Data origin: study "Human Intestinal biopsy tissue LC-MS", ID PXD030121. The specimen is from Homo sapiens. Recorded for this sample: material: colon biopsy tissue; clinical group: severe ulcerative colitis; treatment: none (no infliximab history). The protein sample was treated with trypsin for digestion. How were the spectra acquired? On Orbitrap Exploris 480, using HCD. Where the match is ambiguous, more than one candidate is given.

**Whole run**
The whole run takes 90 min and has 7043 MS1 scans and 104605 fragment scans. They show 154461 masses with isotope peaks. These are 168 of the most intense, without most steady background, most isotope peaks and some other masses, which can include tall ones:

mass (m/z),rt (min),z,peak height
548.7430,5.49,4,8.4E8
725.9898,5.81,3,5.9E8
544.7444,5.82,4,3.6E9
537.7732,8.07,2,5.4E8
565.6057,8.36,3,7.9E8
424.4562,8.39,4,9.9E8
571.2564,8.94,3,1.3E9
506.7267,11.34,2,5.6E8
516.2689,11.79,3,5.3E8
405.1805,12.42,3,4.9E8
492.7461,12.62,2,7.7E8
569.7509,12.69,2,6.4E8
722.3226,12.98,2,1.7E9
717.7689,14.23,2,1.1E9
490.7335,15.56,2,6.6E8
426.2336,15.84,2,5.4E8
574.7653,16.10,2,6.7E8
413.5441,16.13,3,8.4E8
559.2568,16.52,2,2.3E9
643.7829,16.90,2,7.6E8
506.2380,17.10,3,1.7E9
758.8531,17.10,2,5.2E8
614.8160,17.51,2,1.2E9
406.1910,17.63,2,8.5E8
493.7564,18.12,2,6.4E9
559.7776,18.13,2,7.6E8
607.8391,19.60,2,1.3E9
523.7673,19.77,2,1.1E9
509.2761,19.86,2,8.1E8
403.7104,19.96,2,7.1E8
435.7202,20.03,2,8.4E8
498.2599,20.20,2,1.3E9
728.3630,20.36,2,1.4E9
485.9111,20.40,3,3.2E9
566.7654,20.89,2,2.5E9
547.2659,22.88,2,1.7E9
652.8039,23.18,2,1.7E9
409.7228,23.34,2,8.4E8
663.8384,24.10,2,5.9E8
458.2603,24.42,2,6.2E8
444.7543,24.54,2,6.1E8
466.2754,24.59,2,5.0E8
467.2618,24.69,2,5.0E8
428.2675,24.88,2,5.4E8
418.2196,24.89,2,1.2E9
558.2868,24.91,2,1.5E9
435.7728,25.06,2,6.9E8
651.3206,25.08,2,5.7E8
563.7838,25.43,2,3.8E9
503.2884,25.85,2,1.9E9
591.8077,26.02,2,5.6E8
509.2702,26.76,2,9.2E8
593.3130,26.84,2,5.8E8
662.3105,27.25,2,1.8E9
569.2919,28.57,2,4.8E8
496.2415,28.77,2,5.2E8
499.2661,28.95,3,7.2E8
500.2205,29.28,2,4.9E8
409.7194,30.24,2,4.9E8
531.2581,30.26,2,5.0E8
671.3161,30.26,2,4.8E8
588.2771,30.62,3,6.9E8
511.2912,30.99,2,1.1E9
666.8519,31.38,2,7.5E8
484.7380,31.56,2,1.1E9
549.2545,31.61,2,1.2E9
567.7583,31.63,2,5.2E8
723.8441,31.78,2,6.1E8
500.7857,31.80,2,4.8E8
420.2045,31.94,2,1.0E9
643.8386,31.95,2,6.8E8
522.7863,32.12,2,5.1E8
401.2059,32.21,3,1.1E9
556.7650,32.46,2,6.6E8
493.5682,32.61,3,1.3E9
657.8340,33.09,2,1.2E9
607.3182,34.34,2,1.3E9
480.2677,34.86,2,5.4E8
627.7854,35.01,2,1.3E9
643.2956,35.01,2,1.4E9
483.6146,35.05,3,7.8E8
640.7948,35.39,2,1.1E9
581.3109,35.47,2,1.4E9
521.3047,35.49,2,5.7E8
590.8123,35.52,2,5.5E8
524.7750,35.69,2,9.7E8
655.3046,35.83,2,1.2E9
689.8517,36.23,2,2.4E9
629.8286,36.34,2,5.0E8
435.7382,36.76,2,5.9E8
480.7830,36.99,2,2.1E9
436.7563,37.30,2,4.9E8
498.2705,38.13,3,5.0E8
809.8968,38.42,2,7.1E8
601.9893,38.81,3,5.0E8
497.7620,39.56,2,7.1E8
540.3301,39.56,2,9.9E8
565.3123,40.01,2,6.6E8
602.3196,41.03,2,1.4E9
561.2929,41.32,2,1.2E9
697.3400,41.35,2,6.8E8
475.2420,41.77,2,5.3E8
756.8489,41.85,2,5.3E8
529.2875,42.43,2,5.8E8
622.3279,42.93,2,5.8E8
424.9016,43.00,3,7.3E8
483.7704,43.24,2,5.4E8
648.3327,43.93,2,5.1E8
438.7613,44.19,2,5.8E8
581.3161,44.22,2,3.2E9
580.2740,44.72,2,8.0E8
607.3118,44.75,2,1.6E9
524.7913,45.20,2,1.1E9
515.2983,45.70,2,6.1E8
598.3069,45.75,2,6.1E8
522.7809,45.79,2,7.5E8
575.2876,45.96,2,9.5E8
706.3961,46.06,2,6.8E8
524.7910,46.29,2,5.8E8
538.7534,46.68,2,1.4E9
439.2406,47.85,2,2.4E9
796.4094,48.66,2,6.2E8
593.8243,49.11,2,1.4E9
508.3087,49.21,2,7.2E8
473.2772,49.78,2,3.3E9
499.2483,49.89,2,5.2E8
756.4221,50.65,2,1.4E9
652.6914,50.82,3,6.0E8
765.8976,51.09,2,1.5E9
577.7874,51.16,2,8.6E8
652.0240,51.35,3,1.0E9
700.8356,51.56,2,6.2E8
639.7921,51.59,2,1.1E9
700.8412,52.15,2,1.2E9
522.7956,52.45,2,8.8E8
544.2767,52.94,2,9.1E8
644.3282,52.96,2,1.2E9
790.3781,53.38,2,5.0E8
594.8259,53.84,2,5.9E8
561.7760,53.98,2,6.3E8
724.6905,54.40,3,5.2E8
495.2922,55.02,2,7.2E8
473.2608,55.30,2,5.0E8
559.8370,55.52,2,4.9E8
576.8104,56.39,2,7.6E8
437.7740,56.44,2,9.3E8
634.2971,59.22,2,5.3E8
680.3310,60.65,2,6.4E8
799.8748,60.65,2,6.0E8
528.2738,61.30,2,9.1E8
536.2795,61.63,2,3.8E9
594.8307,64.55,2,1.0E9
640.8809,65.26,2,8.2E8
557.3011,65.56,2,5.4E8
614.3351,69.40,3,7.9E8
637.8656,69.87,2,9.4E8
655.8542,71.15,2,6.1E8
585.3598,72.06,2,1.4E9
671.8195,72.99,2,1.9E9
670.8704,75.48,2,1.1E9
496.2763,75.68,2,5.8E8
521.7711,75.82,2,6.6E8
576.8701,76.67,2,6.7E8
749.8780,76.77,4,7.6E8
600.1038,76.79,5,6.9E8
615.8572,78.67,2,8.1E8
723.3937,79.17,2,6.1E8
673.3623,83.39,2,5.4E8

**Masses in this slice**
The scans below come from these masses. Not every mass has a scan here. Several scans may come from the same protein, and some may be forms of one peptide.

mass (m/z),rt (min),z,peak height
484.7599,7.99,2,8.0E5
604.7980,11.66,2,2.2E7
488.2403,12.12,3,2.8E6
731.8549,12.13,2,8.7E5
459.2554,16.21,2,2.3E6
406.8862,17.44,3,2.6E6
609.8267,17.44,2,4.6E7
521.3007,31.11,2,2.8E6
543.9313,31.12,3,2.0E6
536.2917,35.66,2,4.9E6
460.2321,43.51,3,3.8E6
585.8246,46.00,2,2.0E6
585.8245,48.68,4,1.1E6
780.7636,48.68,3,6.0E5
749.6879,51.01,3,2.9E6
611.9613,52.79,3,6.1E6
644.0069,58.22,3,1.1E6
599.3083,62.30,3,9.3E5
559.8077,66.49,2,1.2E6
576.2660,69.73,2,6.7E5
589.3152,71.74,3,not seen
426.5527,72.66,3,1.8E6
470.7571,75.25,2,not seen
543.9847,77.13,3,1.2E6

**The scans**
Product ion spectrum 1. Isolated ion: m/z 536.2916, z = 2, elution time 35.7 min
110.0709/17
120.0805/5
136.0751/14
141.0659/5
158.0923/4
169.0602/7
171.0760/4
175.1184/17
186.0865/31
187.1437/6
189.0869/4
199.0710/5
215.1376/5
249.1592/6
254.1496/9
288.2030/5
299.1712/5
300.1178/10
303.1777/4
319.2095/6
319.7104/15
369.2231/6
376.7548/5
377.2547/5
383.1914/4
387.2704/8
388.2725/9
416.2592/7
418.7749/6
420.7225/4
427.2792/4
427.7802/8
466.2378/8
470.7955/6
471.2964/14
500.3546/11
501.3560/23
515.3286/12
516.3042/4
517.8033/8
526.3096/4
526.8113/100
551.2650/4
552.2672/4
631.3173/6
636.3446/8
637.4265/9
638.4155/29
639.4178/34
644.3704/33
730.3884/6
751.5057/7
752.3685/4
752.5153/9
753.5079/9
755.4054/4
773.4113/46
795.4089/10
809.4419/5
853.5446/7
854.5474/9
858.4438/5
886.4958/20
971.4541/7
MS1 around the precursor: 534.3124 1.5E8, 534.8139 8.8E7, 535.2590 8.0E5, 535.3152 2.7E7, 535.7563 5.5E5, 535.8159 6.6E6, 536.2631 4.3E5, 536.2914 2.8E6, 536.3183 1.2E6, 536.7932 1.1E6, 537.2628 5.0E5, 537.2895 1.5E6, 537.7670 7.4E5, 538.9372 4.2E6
Peptide candidates:
- ANIEEVLQR, very strong, 99%
Fragment matches: a2 at 158.0923, b2-NH3 at 169.0602, y1 at 175.1184, b2 at 186.0865, b3 at 299.1712, y2 at 303.1777, y3 at 416.2592, y4 at 515.3286, y5 at 644.3704, y6-H2O at 755.4054, y6 at 773.4113, y7 at 886.4958

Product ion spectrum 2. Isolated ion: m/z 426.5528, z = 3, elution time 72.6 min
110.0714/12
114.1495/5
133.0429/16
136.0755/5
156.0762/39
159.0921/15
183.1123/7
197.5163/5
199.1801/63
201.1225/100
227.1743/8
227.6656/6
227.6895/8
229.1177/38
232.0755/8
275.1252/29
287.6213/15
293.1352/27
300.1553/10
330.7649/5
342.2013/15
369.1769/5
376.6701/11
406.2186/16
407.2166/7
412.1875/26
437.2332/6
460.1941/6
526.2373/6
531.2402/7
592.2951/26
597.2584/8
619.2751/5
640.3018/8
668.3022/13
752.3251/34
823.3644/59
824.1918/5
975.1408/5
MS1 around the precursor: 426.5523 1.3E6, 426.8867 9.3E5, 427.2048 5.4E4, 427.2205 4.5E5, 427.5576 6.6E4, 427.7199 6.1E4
Peptide candidates: unassigned

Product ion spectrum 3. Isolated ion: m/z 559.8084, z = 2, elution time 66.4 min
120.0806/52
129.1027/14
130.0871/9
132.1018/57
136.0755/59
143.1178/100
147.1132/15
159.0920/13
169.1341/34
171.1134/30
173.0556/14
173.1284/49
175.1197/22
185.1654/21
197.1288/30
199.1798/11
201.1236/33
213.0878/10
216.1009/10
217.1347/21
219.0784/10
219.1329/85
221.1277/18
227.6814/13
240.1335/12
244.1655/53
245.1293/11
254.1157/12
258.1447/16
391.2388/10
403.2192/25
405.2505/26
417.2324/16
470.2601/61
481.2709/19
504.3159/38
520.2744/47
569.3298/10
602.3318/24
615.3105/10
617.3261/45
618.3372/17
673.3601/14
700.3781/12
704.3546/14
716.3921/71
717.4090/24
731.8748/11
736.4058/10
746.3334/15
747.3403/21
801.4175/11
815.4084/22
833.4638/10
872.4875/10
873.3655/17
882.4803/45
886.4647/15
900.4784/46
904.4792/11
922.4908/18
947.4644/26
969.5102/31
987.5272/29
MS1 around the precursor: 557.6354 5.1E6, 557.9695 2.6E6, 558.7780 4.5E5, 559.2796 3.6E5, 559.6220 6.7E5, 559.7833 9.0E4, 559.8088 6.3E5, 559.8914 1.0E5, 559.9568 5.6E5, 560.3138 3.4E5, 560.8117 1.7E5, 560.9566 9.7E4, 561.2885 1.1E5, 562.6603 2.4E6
Peptide candidates:
- VPPPLPDPSSI, very strong, 98%
Fragment matches: y1 at 132.1018, a2 at 169.1341, b2 at 197.1288, y2-H2O at 201.1236, y2 at 219.1329, b4 at 391.2388, y4 at 403.2192, internal PPPL at 405.2505, b5 at 504.3159, internal PPLPD at 520.2744, y6 at 615.3105, internal PPPLPD at 617.3261, b7 at 716.3921, a9 at 872.4875, b9-H2O at 882.4803, b9 at 900.4784, y9-H2O at 904.4792, y9 at 922.4908, b10-H2O at 969.5102, b10 at 987.5272

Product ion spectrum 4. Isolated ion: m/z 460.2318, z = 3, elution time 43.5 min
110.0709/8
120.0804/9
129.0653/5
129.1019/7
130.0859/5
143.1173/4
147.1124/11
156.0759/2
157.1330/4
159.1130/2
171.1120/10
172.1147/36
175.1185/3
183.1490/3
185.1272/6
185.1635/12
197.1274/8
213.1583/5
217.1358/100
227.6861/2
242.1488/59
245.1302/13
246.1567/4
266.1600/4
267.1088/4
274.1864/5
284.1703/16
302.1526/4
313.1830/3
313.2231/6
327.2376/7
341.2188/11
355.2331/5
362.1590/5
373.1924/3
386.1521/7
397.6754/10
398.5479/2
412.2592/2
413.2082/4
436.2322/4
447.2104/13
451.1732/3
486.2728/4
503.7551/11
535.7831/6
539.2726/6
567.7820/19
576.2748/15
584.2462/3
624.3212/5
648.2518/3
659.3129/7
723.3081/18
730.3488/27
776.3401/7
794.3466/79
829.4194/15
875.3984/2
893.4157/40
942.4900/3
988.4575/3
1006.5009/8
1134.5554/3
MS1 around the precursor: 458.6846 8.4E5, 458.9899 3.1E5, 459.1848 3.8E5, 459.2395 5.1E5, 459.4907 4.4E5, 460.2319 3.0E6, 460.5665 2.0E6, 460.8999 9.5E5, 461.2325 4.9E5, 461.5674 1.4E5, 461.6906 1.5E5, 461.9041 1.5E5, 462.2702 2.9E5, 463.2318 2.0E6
Peptide candidates:
- MLGALVAM[Oxidation]YEHK, very strong, 99%
Fragment matches: Imm-H at 110.0709, internal GA at 129.0653, y1-H2O at 129.1019, y1-NH3 at 130.0859, internal LG-CO at 143.1173, y1 at 147.1124, internal AL-CO at 157.1330, internal LG at 171.1120, internal AL at 185.1272, internal LV-CO at 185.1635, internal LV at 213.1583, a2 at 217.1358, internal LGA at 242.1488, b2 at 245.1302, y2-H2O at 266.1600, internal EH at 267.1088, y2 at 284.1703, b3 at 302.1526, internal GALV at 341.2188, internal LGAL at 355.2331, y5^2+ at 362.1590, b4 at 373.1924, y6^2+ at 397.6754, y3 at 413.2082, y7^2+ at 447.2104, b5 at 486.2728, y8^2+ at 503.7551, y10-CH4SO^2+ at 535.7831, y9^2+ at 539.2726, y10^2+ at 567.7820, y4 at 576.2748, y11^2+ at 624.3212, y5-CH4SO at 659.3129, y5 at 723.3081, y6-CH4SO at 730.3488, y6-H2O at 776.3401, y6 at 794.3466, y7-CH4SO at 829.4194, y7-H2O at 875.3984, y7 at 893.4157, y8 at 1006.5009, y10 at 1134.5554

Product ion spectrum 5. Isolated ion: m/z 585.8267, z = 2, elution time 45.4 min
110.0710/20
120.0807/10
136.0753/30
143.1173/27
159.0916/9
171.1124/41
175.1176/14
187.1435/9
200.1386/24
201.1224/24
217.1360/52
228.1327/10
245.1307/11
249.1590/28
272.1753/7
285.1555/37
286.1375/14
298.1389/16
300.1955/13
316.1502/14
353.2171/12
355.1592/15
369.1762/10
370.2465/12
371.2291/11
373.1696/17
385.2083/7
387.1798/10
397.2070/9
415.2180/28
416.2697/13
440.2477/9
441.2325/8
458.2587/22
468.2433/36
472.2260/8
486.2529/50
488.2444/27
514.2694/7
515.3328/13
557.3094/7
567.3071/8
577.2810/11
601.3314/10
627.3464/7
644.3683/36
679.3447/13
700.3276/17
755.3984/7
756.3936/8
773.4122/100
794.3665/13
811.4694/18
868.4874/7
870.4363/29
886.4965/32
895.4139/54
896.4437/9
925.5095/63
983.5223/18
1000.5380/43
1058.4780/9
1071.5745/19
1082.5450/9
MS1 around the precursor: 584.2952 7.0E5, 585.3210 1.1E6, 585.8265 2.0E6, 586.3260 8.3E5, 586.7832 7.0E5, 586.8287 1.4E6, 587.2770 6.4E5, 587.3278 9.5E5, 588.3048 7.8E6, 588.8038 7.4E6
Relative to scan 1, this peptide measures about 99.07 Da heavier. Shared peaks include scan 1's y1, y4, y5, y6 and y7. Moved by the same mass: scan 1's b2 to 285.1555 (b3 here).
Peptide candidates:
- VANIEEVLQR, very strong, 99%
Fragment matches: a2 at 143.1173, b2 at 171.1124, y1 at 175.1176, b3 at 285.1555, y4 at 515.3328, y5-NH3 at 627.3464, y5 at 644.3683, b7 at 755.3984, y6-NH3 at 756.3936, y6 at 773.4122, b8 at 868.4874, y7 at 886.4965, y8-NH3 at 983.5223, y8 at 1000.5380, y9 at 1071.5745

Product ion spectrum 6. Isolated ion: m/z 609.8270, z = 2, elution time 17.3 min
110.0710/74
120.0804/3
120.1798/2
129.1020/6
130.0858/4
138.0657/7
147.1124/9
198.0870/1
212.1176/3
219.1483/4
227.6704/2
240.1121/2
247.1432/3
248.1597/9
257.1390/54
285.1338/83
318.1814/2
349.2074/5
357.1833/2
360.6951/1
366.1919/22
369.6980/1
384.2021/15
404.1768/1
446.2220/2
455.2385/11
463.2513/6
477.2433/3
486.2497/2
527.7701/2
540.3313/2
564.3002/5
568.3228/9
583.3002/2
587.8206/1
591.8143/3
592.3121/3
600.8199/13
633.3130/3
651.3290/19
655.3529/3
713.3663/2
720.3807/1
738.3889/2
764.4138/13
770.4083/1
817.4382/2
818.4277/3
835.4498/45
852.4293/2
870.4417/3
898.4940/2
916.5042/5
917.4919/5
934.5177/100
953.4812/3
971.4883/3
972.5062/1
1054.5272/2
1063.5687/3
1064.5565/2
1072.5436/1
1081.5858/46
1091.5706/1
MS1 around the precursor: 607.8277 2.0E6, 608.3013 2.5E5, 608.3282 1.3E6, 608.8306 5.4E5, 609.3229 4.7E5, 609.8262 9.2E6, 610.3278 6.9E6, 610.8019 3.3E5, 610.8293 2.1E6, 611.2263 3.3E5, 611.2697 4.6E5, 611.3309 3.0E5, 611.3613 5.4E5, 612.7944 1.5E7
Peptide candidates:
- HFVALSTNTTK, very strong, 99%
Fragment matches: Imm-H at 110.0710, Imm-F at 120.0804, y1-H2O at 129.1020, y1-NH3 at 130.0858, y1 at 147.1124, internal FV-CO at 219.1483, internal FV at 247.1432, y2 at 248.1597, a2 at 257.1390, b2 at 285.1338, internal FVA at 318.1814, y3 at 349.2074, b3-H2O at 366.1919, b7-H2O^2+ at 369.6980, b3 at 384.2021, internal STNT at 404.1768, y4-NH3 at 446.2220, b4 at 455.2385, y4 at 463.2513, b9-H2O^2+ at 477.2433, b9^2+ at 486.2497, b10-H2O^2+ at 527.7701, a5 at 540.3313, y5 at 564.3002, b5 at 568.3228, precursor-H2O^2+ at 600.8199, y6-H2O at 633.3130, y6 at 651.3290, b6 at 655.3529, b7-H2O at 738.3889, y7 at 764.4138, y8-H2O at 817.4382, y8-NH3 at 818.4277, y8 at 835.4498, b8-H2O at 852.4293, b8 at 870.4417, y9-H2O at 916.5042, y9-NH3 at 917.4919, y9 at 934.5177, b9-H2O at 953.4812, b9 at 971.4883, b10-H2O at 1054.5272, y10-H2O at 1063.5687, y10-NH3 at 1064.5565, b10 at 1072.5436, y10 at 1081.5858

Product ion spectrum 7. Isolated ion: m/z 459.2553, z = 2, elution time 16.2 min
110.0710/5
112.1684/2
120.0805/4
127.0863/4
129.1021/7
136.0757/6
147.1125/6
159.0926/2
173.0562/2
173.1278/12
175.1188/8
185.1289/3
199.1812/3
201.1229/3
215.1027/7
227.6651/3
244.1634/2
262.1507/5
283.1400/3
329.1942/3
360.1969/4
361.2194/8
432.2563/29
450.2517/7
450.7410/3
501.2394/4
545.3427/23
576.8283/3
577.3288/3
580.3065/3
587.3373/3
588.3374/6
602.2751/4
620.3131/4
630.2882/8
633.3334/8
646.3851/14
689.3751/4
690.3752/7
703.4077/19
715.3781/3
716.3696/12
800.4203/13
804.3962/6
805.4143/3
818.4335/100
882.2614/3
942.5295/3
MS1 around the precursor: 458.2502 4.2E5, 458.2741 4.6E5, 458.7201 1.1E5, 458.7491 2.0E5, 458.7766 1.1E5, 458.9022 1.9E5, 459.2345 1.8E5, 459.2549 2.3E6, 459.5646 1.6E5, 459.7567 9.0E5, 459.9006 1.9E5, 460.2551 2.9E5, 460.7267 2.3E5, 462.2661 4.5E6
Peptide candidates:
- VEGSLAVSR, very strong, 99%
Fragment matches: y1 at 175.1188, internal LA at 185.1289, a2 at 201.1229, y2 at 262.1507, y3 at 361.2194, y4 at 432.2563, precursor-H2O^2+ at 450.2517, precursor-NH3^2+ at 450.7410, y5 at 545.3427, y8-H2O at 800.4203, y8 at 818.4335

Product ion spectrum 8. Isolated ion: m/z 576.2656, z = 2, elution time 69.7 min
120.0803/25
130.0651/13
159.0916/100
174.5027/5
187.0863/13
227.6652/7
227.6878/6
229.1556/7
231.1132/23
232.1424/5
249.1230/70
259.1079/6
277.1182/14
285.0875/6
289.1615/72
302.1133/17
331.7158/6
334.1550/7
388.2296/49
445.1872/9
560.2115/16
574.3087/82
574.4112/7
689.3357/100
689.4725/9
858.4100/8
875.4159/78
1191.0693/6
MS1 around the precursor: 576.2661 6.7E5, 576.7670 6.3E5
Peptide candidates:
- EFWDWVGGR, very strong, 99%
Fragment matches: Imm-F at 120.0803, Imm-W at 159.0916, y2 at 232.1424, a2 at 249.1230, b2-H2O at 259.1079, b2 at 277.1182, y3 at 289.1615, internal WD at 302.1133, internal FW at 334.1550, y4 at 388.2296, b3-H2O at 445.1872, b4-H2O at 560.2115, y5 at 574.3087, y6 at 689.3357, y7 at 875.4159

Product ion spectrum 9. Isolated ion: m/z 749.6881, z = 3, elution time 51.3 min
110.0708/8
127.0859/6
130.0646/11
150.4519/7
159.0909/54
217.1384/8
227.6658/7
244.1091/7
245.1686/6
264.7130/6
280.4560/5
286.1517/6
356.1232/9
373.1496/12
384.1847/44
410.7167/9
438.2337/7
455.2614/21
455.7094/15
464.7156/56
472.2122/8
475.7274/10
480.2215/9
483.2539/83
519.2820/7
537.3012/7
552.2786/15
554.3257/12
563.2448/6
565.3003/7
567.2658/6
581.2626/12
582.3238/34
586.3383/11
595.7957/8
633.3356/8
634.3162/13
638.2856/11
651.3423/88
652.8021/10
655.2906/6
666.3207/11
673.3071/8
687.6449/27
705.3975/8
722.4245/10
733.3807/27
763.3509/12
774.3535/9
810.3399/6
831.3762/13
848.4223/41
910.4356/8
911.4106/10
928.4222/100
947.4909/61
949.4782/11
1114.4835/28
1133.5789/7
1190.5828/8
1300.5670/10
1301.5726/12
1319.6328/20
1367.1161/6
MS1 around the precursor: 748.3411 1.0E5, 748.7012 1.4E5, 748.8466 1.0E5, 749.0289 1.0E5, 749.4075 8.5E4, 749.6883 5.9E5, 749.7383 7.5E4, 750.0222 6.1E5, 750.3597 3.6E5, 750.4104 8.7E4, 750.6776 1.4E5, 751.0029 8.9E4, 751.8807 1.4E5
Peptide candidates:
- VDHQTGPIVWGEPGTNGQHAF, very strong, 99%
Fragment matches: Imm-H at 110.0708, Imm-W at 159.0909, internal WG at 244.1091, internal VW at 286.1517, internal WGE at 373.1496, internal QTGP at 384.1847, y9-H2O^2+ at 455.7094, y9^2+ at 464.7156, b4 at 480.2215, b5 at 581.2626, b11^2+ at 595.7957, b6 at 638.2856, y6 at 673.3071, y7 at 774.3535, y8 at 831.3762, b8 at 848.4223, y9-NH3 at 911.4106, y9 at 928.4222, b9 at 947.4909, y11 at 1114.4835, b10 at 1133.5789, b11 at 1190.5828, y12 at 1300.5670, y12 iso1 at 1301.5726, b12 at 1319.6328

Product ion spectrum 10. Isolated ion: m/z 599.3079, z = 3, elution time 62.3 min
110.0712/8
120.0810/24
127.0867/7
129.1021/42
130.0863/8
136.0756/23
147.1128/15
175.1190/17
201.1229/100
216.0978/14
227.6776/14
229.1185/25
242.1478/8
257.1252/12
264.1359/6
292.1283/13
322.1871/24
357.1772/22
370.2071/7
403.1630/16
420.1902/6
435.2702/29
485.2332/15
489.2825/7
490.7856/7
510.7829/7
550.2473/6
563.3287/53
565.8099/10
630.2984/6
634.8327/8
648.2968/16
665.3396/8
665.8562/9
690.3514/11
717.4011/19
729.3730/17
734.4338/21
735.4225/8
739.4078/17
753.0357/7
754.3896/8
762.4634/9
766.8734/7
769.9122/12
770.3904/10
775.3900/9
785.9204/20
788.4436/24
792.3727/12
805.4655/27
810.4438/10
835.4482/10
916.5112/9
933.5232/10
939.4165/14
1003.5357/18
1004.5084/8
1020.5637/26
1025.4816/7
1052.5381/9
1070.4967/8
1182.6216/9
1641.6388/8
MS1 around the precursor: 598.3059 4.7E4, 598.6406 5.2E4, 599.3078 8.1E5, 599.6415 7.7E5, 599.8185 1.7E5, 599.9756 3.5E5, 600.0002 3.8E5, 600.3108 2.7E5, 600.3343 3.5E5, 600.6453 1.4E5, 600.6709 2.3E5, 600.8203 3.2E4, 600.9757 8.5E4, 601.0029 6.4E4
Peptide candidates:
- DLQQYQSQAK[Carbamyl]QLFR, strong, 90%
Fragment matches: Imm-F at 120.0810, Imm-Y at 136.0756, y1 at 175.1190, a2 at 201.1229, internal QS at 216.0978, b2 at 229.1185, internal LQ at 242.1478, internal QQ at 257.1252, internal QY-CO at 264.1359, internal QY at 292.1283, y2 at 322.1871, b3 at 357.1772, internal LQQ at 370.2071, internal QQY at 420.1902, y3 at 435.2702, b4 at 485.2332, y8^2+ at 510.7829, y4 at 563.3287, y9-H2O^2+ at 565.8099, b5 at 648.2968, y5-NH3 at 717.4011, y5 at 734.4338, y12-H2O^2+ at 775.3900, y6-NH3 at 788.4436, y6 at 805.4655, y7-NH3 at 916.5112, y7 at 933.5232, y8-NH3 at 1003.5357, y8 at 1020.5637

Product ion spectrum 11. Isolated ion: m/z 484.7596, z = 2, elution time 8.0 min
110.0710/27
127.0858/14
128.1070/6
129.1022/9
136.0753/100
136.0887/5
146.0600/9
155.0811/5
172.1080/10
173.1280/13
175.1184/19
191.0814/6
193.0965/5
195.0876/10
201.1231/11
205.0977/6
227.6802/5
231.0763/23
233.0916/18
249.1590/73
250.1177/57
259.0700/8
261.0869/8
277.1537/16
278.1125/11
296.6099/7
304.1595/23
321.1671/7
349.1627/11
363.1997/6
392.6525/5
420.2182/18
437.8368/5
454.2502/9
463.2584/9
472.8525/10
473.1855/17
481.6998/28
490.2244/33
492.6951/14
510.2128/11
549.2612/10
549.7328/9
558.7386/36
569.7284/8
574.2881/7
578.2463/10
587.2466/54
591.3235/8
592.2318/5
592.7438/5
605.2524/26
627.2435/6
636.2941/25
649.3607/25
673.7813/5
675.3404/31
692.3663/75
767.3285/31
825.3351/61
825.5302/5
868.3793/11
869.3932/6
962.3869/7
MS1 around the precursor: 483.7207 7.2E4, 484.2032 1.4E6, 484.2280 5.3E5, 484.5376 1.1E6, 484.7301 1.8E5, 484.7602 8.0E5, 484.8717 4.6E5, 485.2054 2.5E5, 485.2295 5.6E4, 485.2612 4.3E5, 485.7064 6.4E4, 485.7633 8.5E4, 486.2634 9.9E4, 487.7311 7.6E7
Peptide candidates:
- YITK[Carbamyl]SGTR, strong, 90%
Fragment matches: Imm-Y at 136.0753, y1 at 175.1184, a2 at 249.1590, b2 at 277.1537, y4 at 420.2182, y5-NH3 at 574.2881, y5 at 591.3235, b6-H2O at 675.3404, y6 at 692.3663

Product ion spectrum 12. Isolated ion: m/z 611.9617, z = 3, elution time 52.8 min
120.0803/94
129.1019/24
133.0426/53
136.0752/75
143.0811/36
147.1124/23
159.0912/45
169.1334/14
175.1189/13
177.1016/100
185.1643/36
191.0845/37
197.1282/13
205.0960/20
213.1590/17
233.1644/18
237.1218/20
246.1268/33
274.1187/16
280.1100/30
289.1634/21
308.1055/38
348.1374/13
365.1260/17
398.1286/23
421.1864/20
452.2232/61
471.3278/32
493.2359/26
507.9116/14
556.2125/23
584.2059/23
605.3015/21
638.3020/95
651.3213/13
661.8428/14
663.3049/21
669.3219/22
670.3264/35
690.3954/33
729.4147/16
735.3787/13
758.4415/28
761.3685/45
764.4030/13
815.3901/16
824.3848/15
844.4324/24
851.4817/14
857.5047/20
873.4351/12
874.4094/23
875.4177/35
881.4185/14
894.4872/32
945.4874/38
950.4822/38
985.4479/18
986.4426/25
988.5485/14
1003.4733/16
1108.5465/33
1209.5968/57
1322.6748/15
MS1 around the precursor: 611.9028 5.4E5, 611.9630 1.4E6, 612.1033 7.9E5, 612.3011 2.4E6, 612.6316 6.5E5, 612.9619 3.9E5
Peptide candidates:
- GFC[Carbamidomethyl]FITYTDEEPVKK, very strong, 99%
Fragment matches: Imm-F at 120.0803, y1-H2O at 129.1019, Imm-C(cam) at 133.0426, Imm-Y at 136.0752, y1 at 147.1124, a2 at 177.1016, b2 at 205.0960, b3 at 365.1260, internal C[Carbamidomethyl]FI at 421.1864, y4 at 471.3278, y10^2+ at 605.3015, y11^2+ at 661.8428, y6 at 729.4147, y12^2+ at 735.3787, y13^2+ at 815.3901, y7 at 844.4324, y8 at 945.4874, y9 at 1108.5465, y10 at 1209.5968, y11 at 1322.6748

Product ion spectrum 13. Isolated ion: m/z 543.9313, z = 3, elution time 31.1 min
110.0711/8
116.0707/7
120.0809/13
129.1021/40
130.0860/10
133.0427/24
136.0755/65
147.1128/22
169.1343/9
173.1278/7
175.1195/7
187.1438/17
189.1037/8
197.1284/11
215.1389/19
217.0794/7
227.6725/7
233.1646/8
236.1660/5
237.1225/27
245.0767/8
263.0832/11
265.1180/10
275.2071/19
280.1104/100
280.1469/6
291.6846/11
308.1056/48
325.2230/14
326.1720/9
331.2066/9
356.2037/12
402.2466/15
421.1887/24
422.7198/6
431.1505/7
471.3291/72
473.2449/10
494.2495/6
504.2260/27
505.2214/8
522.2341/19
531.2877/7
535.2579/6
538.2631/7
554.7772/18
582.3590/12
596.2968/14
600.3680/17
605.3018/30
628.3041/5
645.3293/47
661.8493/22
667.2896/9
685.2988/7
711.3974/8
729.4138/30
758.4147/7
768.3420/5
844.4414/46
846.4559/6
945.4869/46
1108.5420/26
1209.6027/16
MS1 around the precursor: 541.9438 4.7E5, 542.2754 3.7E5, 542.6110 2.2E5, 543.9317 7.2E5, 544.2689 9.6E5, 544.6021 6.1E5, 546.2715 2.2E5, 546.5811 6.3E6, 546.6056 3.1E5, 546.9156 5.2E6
Relative to scan 12, this peptide measures about 204.09 Da lighter. Recurring here: scan 12's y4, y6, y7, y8, y9, y10, y10^2+ and y11^2+.
Peptide candidates:
- C[Carbamidomethyl]FITYTDEEPVKK, very strong, 99%
Fragment matches: Imm-F at 120.0809, y1-H2O at 129.1021, y1-NH3 at 130.0860, a1 at 133.0427, Imm-Y at 136.0755, y1 at 147.1128, internal PV-CO at 169.1343, internal IT-CO at 187.1438, internal PV at 197.1284, internal IT at 215.1389, internal TD at 217.0794, y4^2+ at 236.1660, internal TY-CO at 237.1225, internal DE at 245.0767, internal TY at 265.1180, y2 at 275.2071, a2 at 280.1104, y5-H2O^2+ at 291.6846, b2 at 308.1056, internal PVK at 325.2230, internal EPV at 326.1720, y6-H2O^2+ at 356.2037, b3 at 421.1887, y7^2+ at 422.7198, y4 at 471.3291, y8^2+ at 473.2449, b4-H2O at 504.2260, b4 at 522.2341, precursor-NH3^3+ at 538.2631, y9^2+ at 554.7772, y5-H2O at 582.3590, y10-H2O^2+ at 596.2968, y5 at 600.3680, y10^2+ at 605.3018, y11^2+ at 661.8493, b5-H2O at 667.2896, b5 at 685.2988, y6-H2O at 711.3974, y6 at 729.4138, b6-H2O at 768.3420, y7 at 844.4414, y8 at 945.4869, y9 at 1108.5420, y10 at 1209.6027

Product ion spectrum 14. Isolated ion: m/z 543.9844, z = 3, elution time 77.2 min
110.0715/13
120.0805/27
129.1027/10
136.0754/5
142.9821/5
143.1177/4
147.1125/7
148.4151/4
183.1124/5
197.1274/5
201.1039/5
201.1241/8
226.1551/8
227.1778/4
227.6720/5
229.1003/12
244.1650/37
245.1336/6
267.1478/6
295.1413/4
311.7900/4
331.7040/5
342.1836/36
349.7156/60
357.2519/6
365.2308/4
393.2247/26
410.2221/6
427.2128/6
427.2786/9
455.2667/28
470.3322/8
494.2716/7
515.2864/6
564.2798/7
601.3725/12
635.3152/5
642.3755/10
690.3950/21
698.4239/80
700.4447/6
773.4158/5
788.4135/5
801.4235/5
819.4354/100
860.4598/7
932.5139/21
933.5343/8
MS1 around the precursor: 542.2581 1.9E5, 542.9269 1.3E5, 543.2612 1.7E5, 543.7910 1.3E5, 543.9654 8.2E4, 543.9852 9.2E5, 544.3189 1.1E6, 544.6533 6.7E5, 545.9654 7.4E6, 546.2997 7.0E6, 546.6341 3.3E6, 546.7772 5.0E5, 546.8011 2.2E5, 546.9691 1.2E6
Peptide candidates:
- AAIHPSLEIPMLIPK, very strong, 99%
Fragment matches: Imm-H at 110.0715, y1-H2O at 129.1027, y1 at 147.1125, internal SL-H2O at 183.1124, internal PM-CO at 201.1039, internal SL at 201.1241, y2-H2O at 226.1551, internal PM at 229.1003, y2 at 244.1650, internal ML at 245.1336, internal IPM at 342.1836, y6^2+ at 349.7156, y3 at 357.2519, a4 at 365.2308, b4 at 393.2247, b8^2+ at 410.2221, internal IPML at 455.2667, y4 at 470.3322, b10^2+ at 515.2864, y5 at 601.3725, b7 at 690.3950, y6 at 698.4239, b8-H2O at 801.4235, b8 at 819.4354, b9 at 932.5139

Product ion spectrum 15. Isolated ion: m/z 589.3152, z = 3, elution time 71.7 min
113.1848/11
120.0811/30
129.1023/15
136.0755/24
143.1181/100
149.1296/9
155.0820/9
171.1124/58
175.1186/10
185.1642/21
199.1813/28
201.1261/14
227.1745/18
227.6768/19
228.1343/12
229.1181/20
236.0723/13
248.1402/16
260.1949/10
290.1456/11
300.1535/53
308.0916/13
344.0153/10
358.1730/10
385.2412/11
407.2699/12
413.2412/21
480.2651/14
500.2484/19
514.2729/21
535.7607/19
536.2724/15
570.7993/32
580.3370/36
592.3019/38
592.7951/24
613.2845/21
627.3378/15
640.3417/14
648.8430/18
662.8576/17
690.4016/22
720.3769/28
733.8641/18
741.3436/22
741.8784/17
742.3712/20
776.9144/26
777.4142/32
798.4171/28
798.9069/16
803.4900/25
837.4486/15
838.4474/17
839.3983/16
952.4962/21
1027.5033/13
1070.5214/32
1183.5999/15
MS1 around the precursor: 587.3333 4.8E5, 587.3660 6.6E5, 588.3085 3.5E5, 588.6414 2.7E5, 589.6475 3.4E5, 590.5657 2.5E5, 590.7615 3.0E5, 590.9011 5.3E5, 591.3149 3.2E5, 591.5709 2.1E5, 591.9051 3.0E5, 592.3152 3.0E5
Peptide candidates:
- AVLDALLASK[Carbamyl]QHWDR, strong, 90%
Fragment matches: a2 at 143.1181, b2 at 171.1124, y1 at 175.1186, y2 at 290.1456, internal LDA at 300.1535, internal LDAL at 413.2412, y7^2+ at 500.2484, y8^2+ at 535.7607, y9^2+ at 592.3019, y4 at 613.2845, y10^2+ at 648.8430, y5 at 741.3436, y12^2+ at 741.8784, y13^2+ at 798.4171, y8 at 1070.5214, y9 at 1183.5999

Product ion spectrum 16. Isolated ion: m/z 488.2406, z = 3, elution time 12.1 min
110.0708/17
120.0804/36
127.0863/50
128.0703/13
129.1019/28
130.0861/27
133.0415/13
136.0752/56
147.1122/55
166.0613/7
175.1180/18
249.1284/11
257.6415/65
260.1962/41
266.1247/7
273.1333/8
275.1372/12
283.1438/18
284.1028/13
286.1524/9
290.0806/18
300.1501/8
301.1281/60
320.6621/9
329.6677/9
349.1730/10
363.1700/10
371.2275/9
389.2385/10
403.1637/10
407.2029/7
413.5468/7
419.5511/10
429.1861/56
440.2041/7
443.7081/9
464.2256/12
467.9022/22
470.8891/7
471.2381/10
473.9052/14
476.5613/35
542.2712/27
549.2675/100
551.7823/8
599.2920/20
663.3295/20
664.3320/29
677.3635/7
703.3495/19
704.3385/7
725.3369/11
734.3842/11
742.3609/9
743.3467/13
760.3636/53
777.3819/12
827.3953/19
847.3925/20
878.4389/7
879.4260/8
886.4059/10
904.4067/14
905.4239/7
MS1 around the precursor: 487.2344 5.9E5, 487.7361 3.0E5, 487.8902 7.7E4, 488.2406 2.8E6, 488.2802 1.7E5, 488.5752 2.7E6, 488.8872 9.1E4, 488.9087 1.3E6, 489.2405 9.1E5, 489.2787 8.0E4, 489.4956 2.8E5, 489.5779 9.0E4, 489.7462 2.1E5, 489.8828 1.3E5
Peptide candidates:
- YHQIGSGK[Carbamyl]C[Carbamidomethyl]EIK, strong, 90%
Fragment matches: Imm-H at 110.0708, y1-H2O at 129.1019, y1-NH3 at 130.0861, Imm-C(cam) at 133.0415, Imm-Y at 136.0752, y1 at 147.1122, y2 at 260.1962, internal HQ at 266.1247, a2 at 273.1333, y4^2+ at 275.1372, internal C[Carbamidomethyl]E at 290.0806, b5^2+ at 300.1501, b2 at 301.1281, b7-H2O^2+ at 363.1700, y3-H2O at 371.2275, y3 at 389.2385, internal C[Carbamidomethyl]EI at 403.1637, b3 at 429.1861, b4 at 542.2712, y4 at 549.2675, b5 at 599.2920, b7-H2O at 725.3369, b7 at 743.3467, y6-NH3 at 760.3636, y7-NH3 at 847.3925

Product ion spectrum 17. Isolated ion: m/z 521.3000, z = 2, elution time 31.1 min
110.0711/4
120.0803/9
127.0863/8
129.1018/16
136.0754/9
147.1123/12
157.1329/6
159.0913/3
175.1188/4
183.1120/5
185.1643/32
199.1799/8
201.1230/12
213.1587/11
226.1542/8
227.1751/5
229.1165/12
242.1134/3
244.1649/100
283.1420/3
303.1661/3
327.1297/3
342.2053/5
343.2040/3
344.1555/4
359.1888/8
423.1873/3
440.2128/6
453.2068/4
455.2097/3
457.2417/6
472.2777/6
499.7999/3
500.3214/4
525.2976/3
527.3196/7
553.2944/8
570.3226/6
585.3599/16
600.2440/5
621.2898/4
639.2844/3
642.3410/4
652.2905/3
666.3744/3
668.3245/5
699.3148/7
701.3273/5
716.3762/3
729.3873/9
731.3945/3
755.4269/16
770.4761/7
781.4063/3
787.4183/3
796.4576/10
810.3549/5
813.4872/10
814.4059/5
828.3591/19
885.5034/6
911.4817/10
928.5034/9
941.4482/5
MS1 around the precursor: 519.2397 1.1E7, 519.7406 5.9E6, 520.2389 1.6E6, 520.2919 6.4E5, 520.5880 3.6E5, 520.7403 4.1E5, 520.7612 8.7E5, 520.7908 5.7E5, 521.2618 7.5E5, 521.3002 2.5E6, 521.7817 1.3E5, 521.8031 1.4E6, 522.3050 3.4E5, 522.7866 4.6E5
Peptide candidates:
- LDGK[Carbamyl]LIDPK, strong, 90%
Fragment matches: y1-H2O at 129.1018, y1 at 147.1123, internal LI-CO at 199.1799, a2 at 201.1230, y2-H2O at 226.1542, internal LI at 227.1751, b2 at 229.1165, y2 at 244.1649, b6^2+ at 342.2053, internal DGK[Carbamyl] at 344.1555, y3 at 359.1888, b4-NH3 at 440.2128, b4 at 457.2417, y4 at 472.2777, b5-NH3 at 553.2944, b5 at 570.3226, y5 at 585.3599, b6-NH3 at 666.3744, b7-NH3 at 781.4063, y7-NH3 at 796.4576, y7 at 813.4872, y8-NH3 at 911.4817, y8 at 928.5034

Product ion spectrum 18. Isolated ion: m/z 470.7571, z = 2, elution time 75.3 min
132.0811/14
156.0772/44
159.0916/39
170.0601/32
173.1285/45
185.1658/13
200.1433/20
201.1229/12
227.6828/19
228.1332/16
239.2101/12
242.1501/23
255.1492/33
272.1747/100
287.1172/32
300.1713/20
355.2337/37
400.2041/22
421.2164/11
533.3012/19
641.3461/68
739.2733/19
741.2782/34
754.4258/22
Peptide candidates:
- WILQLMH, very strong, 99%
Fragment matches: y1 at 156.0772, Imm-W at 159.0916, internal LQ at 242.1501, a2 at 272.1747, y2 at 287.1172, b2 at 300.1713, internal ILQ at 355.2337, y3 at 400.2041, y5 at 641.3461, y6 at 754.4258

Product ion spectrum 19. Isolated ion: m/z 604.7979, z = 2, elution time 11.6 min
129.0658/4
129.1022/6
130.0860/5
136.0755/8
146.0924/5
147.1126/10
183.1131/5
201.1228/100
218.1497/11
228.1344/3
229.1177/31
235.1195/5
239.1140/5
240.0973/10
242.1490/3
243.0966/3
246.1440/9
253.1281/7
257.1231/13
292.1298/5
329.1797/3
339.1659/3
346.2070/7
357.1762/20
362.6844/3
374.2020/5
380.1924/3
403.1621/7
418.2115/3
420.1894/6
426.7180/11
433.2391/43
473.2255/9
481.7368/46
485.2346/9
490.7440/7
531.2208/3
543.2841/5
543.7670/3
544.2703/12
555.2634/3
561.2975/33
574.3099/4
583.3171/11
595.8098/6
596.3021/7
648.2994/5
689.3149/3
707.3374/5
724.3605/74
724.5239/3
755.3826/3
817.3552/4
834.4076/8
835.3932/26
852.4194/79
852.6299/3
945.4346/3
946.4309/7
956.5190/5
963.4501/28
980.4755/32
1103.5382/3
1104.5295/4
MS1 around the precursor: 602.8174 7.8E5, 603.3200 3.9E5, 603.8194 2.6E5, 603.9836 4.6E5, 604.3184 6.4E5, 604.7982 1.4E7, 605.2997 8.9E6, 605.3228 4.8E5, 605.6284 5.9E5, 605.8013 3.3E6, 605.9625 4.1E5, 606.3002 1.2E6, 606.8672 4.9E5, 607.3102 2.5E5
Against scan 10, the neutral mass is about 587.32 Da lighter. Recurring here: scan 10's b2, b3, b4 and b5. Shifted by that mass: scan 10's y5 to 147.1126 (y1 here), y6 to 218.1497 (y2 here), y7 to 346.2070 (y3 here), y8 to 433.2391 (y4 here).
Peptide candidates:
- DLQQYQSQAK, very strong, 99%
Fragment matches: y1-H2O at 129.1022, y1-NH3 at 130.0860, Imm-Y at 136.0755, y1 at 147.1126, a2 at 201.1228, y2 at 218.1497, b2 at 229.1177, internal LQ at 242.1490, internal QQ at 257.1231, internal QY at 292.1298, a3 at 329.1797, b3-H2O at 339.1659, y3 at 346.2070, b3 at 357.1762, y6^2+ at 362.6844, internal QQY at 420.1894, y7^2+ at 426.7180, y4 at 433.2391, y8-H2O^2+ at 481.7368, b4 at 485.2346, y8^2+ at 490.7440, y5-H2O at 543.2841, y5-NH3 at 544.2703, y5 at 561.2975, b5 at 648.2994, y6-NH3 at 707.3374, y6 at 724.3605, y7-H2O at 834.4076, y7-NH3 at 835.3932, y7 at 852.4194, y8-NH3 at 963.4501, y8 at 980.4755

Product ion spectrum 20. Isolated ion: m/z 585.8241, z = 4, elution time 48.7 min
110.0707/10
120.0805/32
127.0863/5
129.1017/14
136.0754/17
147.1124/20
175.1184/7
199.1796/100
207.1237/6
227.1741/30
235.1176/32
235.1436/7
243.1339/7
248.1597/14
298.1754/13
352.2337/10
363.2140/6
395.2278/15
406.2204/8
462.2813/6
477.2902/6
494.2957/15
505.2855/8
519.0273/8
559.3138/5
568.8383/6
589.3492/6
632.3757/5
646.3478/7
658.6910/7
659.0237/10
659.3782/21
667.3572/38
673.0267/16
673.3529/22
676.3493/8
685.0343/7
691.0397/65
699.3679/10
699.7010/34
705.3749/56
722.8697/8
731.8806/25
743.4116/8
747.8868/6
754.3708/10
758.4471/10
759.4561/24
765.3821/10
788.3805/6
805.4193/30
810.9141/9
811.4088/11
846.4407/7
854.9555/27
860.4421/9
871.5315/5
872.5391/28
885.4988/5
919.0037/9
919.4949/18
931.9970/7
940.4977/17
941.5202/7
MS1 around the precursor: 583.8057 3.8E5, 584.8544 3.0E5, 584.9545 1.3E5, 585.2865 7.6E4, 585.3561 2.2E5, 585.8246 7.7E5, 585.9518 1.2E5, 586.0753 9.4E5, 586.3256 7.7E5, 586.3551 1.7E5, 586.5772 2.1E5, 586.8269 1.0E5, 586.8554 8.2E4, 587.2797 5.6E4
Peptide candidates:
- LLPHK[Carbamyl]VFEGNRPTNSIVFTK, strong, 85%
Fragment matches: Imm-H at 110.0707, Imm-F at 120.0805, y1-H2O at 129.1017, y1 at 147.1124, a2 at 199.1796, internal PH-CO at 207.1237, b2 at 227.1741, internal PH at 235.1176, y2 at 248.1597, y3 at 395.2278, internal PHK[Carbamyl] at 406.2204, y4 at 494.2957, internal PHK[Carbamyl]V at 505.2855, b5 at 632.3757, y12^2+ at 667.3572, y17^3+ at 673.0267, y18^3+ at 705.3749, y13-H2O^2+ at 722.8697, y13^2+ at 731.8806, y14^2+ at 805.4193, y15-NH3^2+ at 846.4407, y15^2+ at 854.9555, y16-NH3^2+ at 931.9970, y16^2+ at 940.4977

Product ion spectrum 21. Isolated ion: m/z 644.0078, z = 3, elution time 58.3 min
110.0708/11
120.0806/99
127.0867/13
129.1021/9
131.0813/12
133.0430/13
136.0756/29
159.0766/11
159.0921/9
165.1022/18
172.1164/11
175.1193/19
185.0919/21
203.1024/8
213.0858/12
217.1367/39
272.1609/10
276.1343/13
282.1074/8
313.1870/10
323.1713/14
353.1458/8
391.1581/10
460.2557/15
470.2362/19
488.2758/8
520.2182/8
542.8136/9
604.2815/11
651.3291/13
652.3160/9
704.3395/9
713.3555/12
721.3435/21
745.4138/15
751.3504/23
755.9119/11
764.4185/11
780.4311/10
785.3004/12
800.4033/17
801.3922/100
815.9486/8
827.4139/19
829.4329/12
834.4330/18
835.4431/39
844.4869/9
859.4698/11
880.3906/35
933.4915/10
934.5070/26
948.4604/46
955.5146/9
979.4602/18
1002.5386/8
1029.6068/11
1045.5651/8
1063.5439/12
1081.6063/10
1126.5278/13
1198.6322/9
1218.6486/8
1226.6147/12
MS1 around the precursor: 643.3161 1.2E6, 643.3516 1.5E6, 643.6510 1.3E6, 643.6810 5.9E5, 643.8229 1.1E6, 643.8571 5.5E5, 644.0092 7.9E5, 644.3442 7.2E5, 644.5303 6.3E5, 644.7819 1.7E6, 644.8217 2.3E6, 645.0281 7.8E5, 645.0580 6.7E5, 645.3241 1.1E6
Against scan 6, this peptide measures about 711.36 Da heavier. Shared peaks include that scan's y6, y7, y8, y9 and y10.
Peptide candidates:
- DPSAVAK[Carbamyl]HFVALSTNTTK, strong, 85%
Fragment matches: Imm-H at 110.0708, Imm-F at 120.0806, y1-H2O at 129.1021, a2 at 185.0919, b2 at 213.0858, internal ALS at 272.1609, b3-H2O at 282.1074, b4-H2O at 353.1458, y6 at 651.3291, y7 at 764.4185, y14^2+ at 780.4311, y15^2+ at 815.9486, y8 at 835.4431, y16^2+ at 859.4698, y9 at 934.5070, b9-NH3 at 979.4602, y10 at 1081.6063, y11 at 1218.6486

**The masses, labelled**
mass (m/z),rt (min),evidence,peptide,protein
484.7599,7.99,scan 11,YITK[Carbamyl]SGTR,GPI
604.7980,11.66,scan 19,DLQQYQSQAK,SEC22B
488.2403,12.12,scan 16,YHQIGSGK[Carbamyl]C[Carbamidomethyl]EIK,HNRNPDL
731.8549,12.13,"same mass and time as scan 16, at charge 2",YHQIGSGK[Carbamyl]C[Carbamidomethyl]EIK,HNRNPDL
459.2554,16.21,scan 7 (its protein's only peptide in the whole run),VEGSLAVSR,PPM1N (rests on one peptide)
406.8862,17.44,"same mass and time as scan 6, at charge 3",HFVALSTNTTK,GPI
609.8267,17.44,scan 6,HFVALSTNTTK,GPI
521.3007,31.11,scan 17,LDGK[Carbamyl]LIDPK,HNRNPDL
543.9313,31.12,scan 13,C[Carbamidomethyl]FITYTDEEPVKK,HNRNPDL
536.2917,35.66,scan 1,ANIEEVLQR,SEC22B
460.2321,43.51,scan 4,MLGALVAM[Oxidation]YEHK,GPI
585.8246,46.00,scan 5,VANIEEVLQR,SEC22B
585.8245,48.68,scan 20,LLPHK[Carbamyl]VFEGNRPTNSIVFTK,GPI
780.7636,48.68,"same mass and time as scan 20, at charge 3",LLPHK[Carbamyl]VFEGNRPTNSIVFTK,GPI
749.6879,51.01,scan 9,VDHQTGPIVWGEPGTNGQHAF,GPI
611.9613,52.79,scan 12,GFC[Carbamidomethyl]FITYTDEEPVKK,HNRNPDL
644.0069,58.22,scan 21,DPSAVAK[Carbamyl]HFVALSTNTTK,GPI
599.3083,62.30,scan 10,DLQQYQSQAK[Carbamyl]QLFR,SEC22B
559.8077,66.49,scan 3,VPPPLPDPSSI,MAP1S
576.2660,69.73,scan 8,EFWDWVGGR,GPI
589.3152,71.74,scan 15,AVLDALLASK[Carbamyl]QHWDR,MAP1S
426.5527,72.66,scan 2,unknown,-
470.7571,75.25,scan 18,WILQLMH,EXOC2
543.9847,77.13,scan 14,AAIHPSLEIPMLIPK,PRPSAP2

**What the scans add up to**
- Scans 1, 5, 10 and 19: 4 peptides of Vesicle-trafficking protein SEC22b (SEC22B, O75396). These scans cover residues 29-42 and 150-159 of its 215 residues.
- Scans 3 and 15: 2 peptides of Microtubule-associated protein 1S (MAP1S, Q66K74). These scans cover residues 830-840 and 991-1005 of its 1059 residues.
- Scans 4, 6, 8, 9, 11, 20 and 21: 7 peptides of Glucose-6-phosphate isomerase (GPI, P06744). These scans cover residues 235-252, 265-273, 363-391, 462-481 and 486-497 of its 558 residues.
- Scans 12, 13, 16 and 17: 4 peptides of Heterogeneous nuclear ribonucleoprotein D-like (HNRNPDL, O14979). These scans cover residues 213-221, 275-289 and 295-306 of its 420 residues.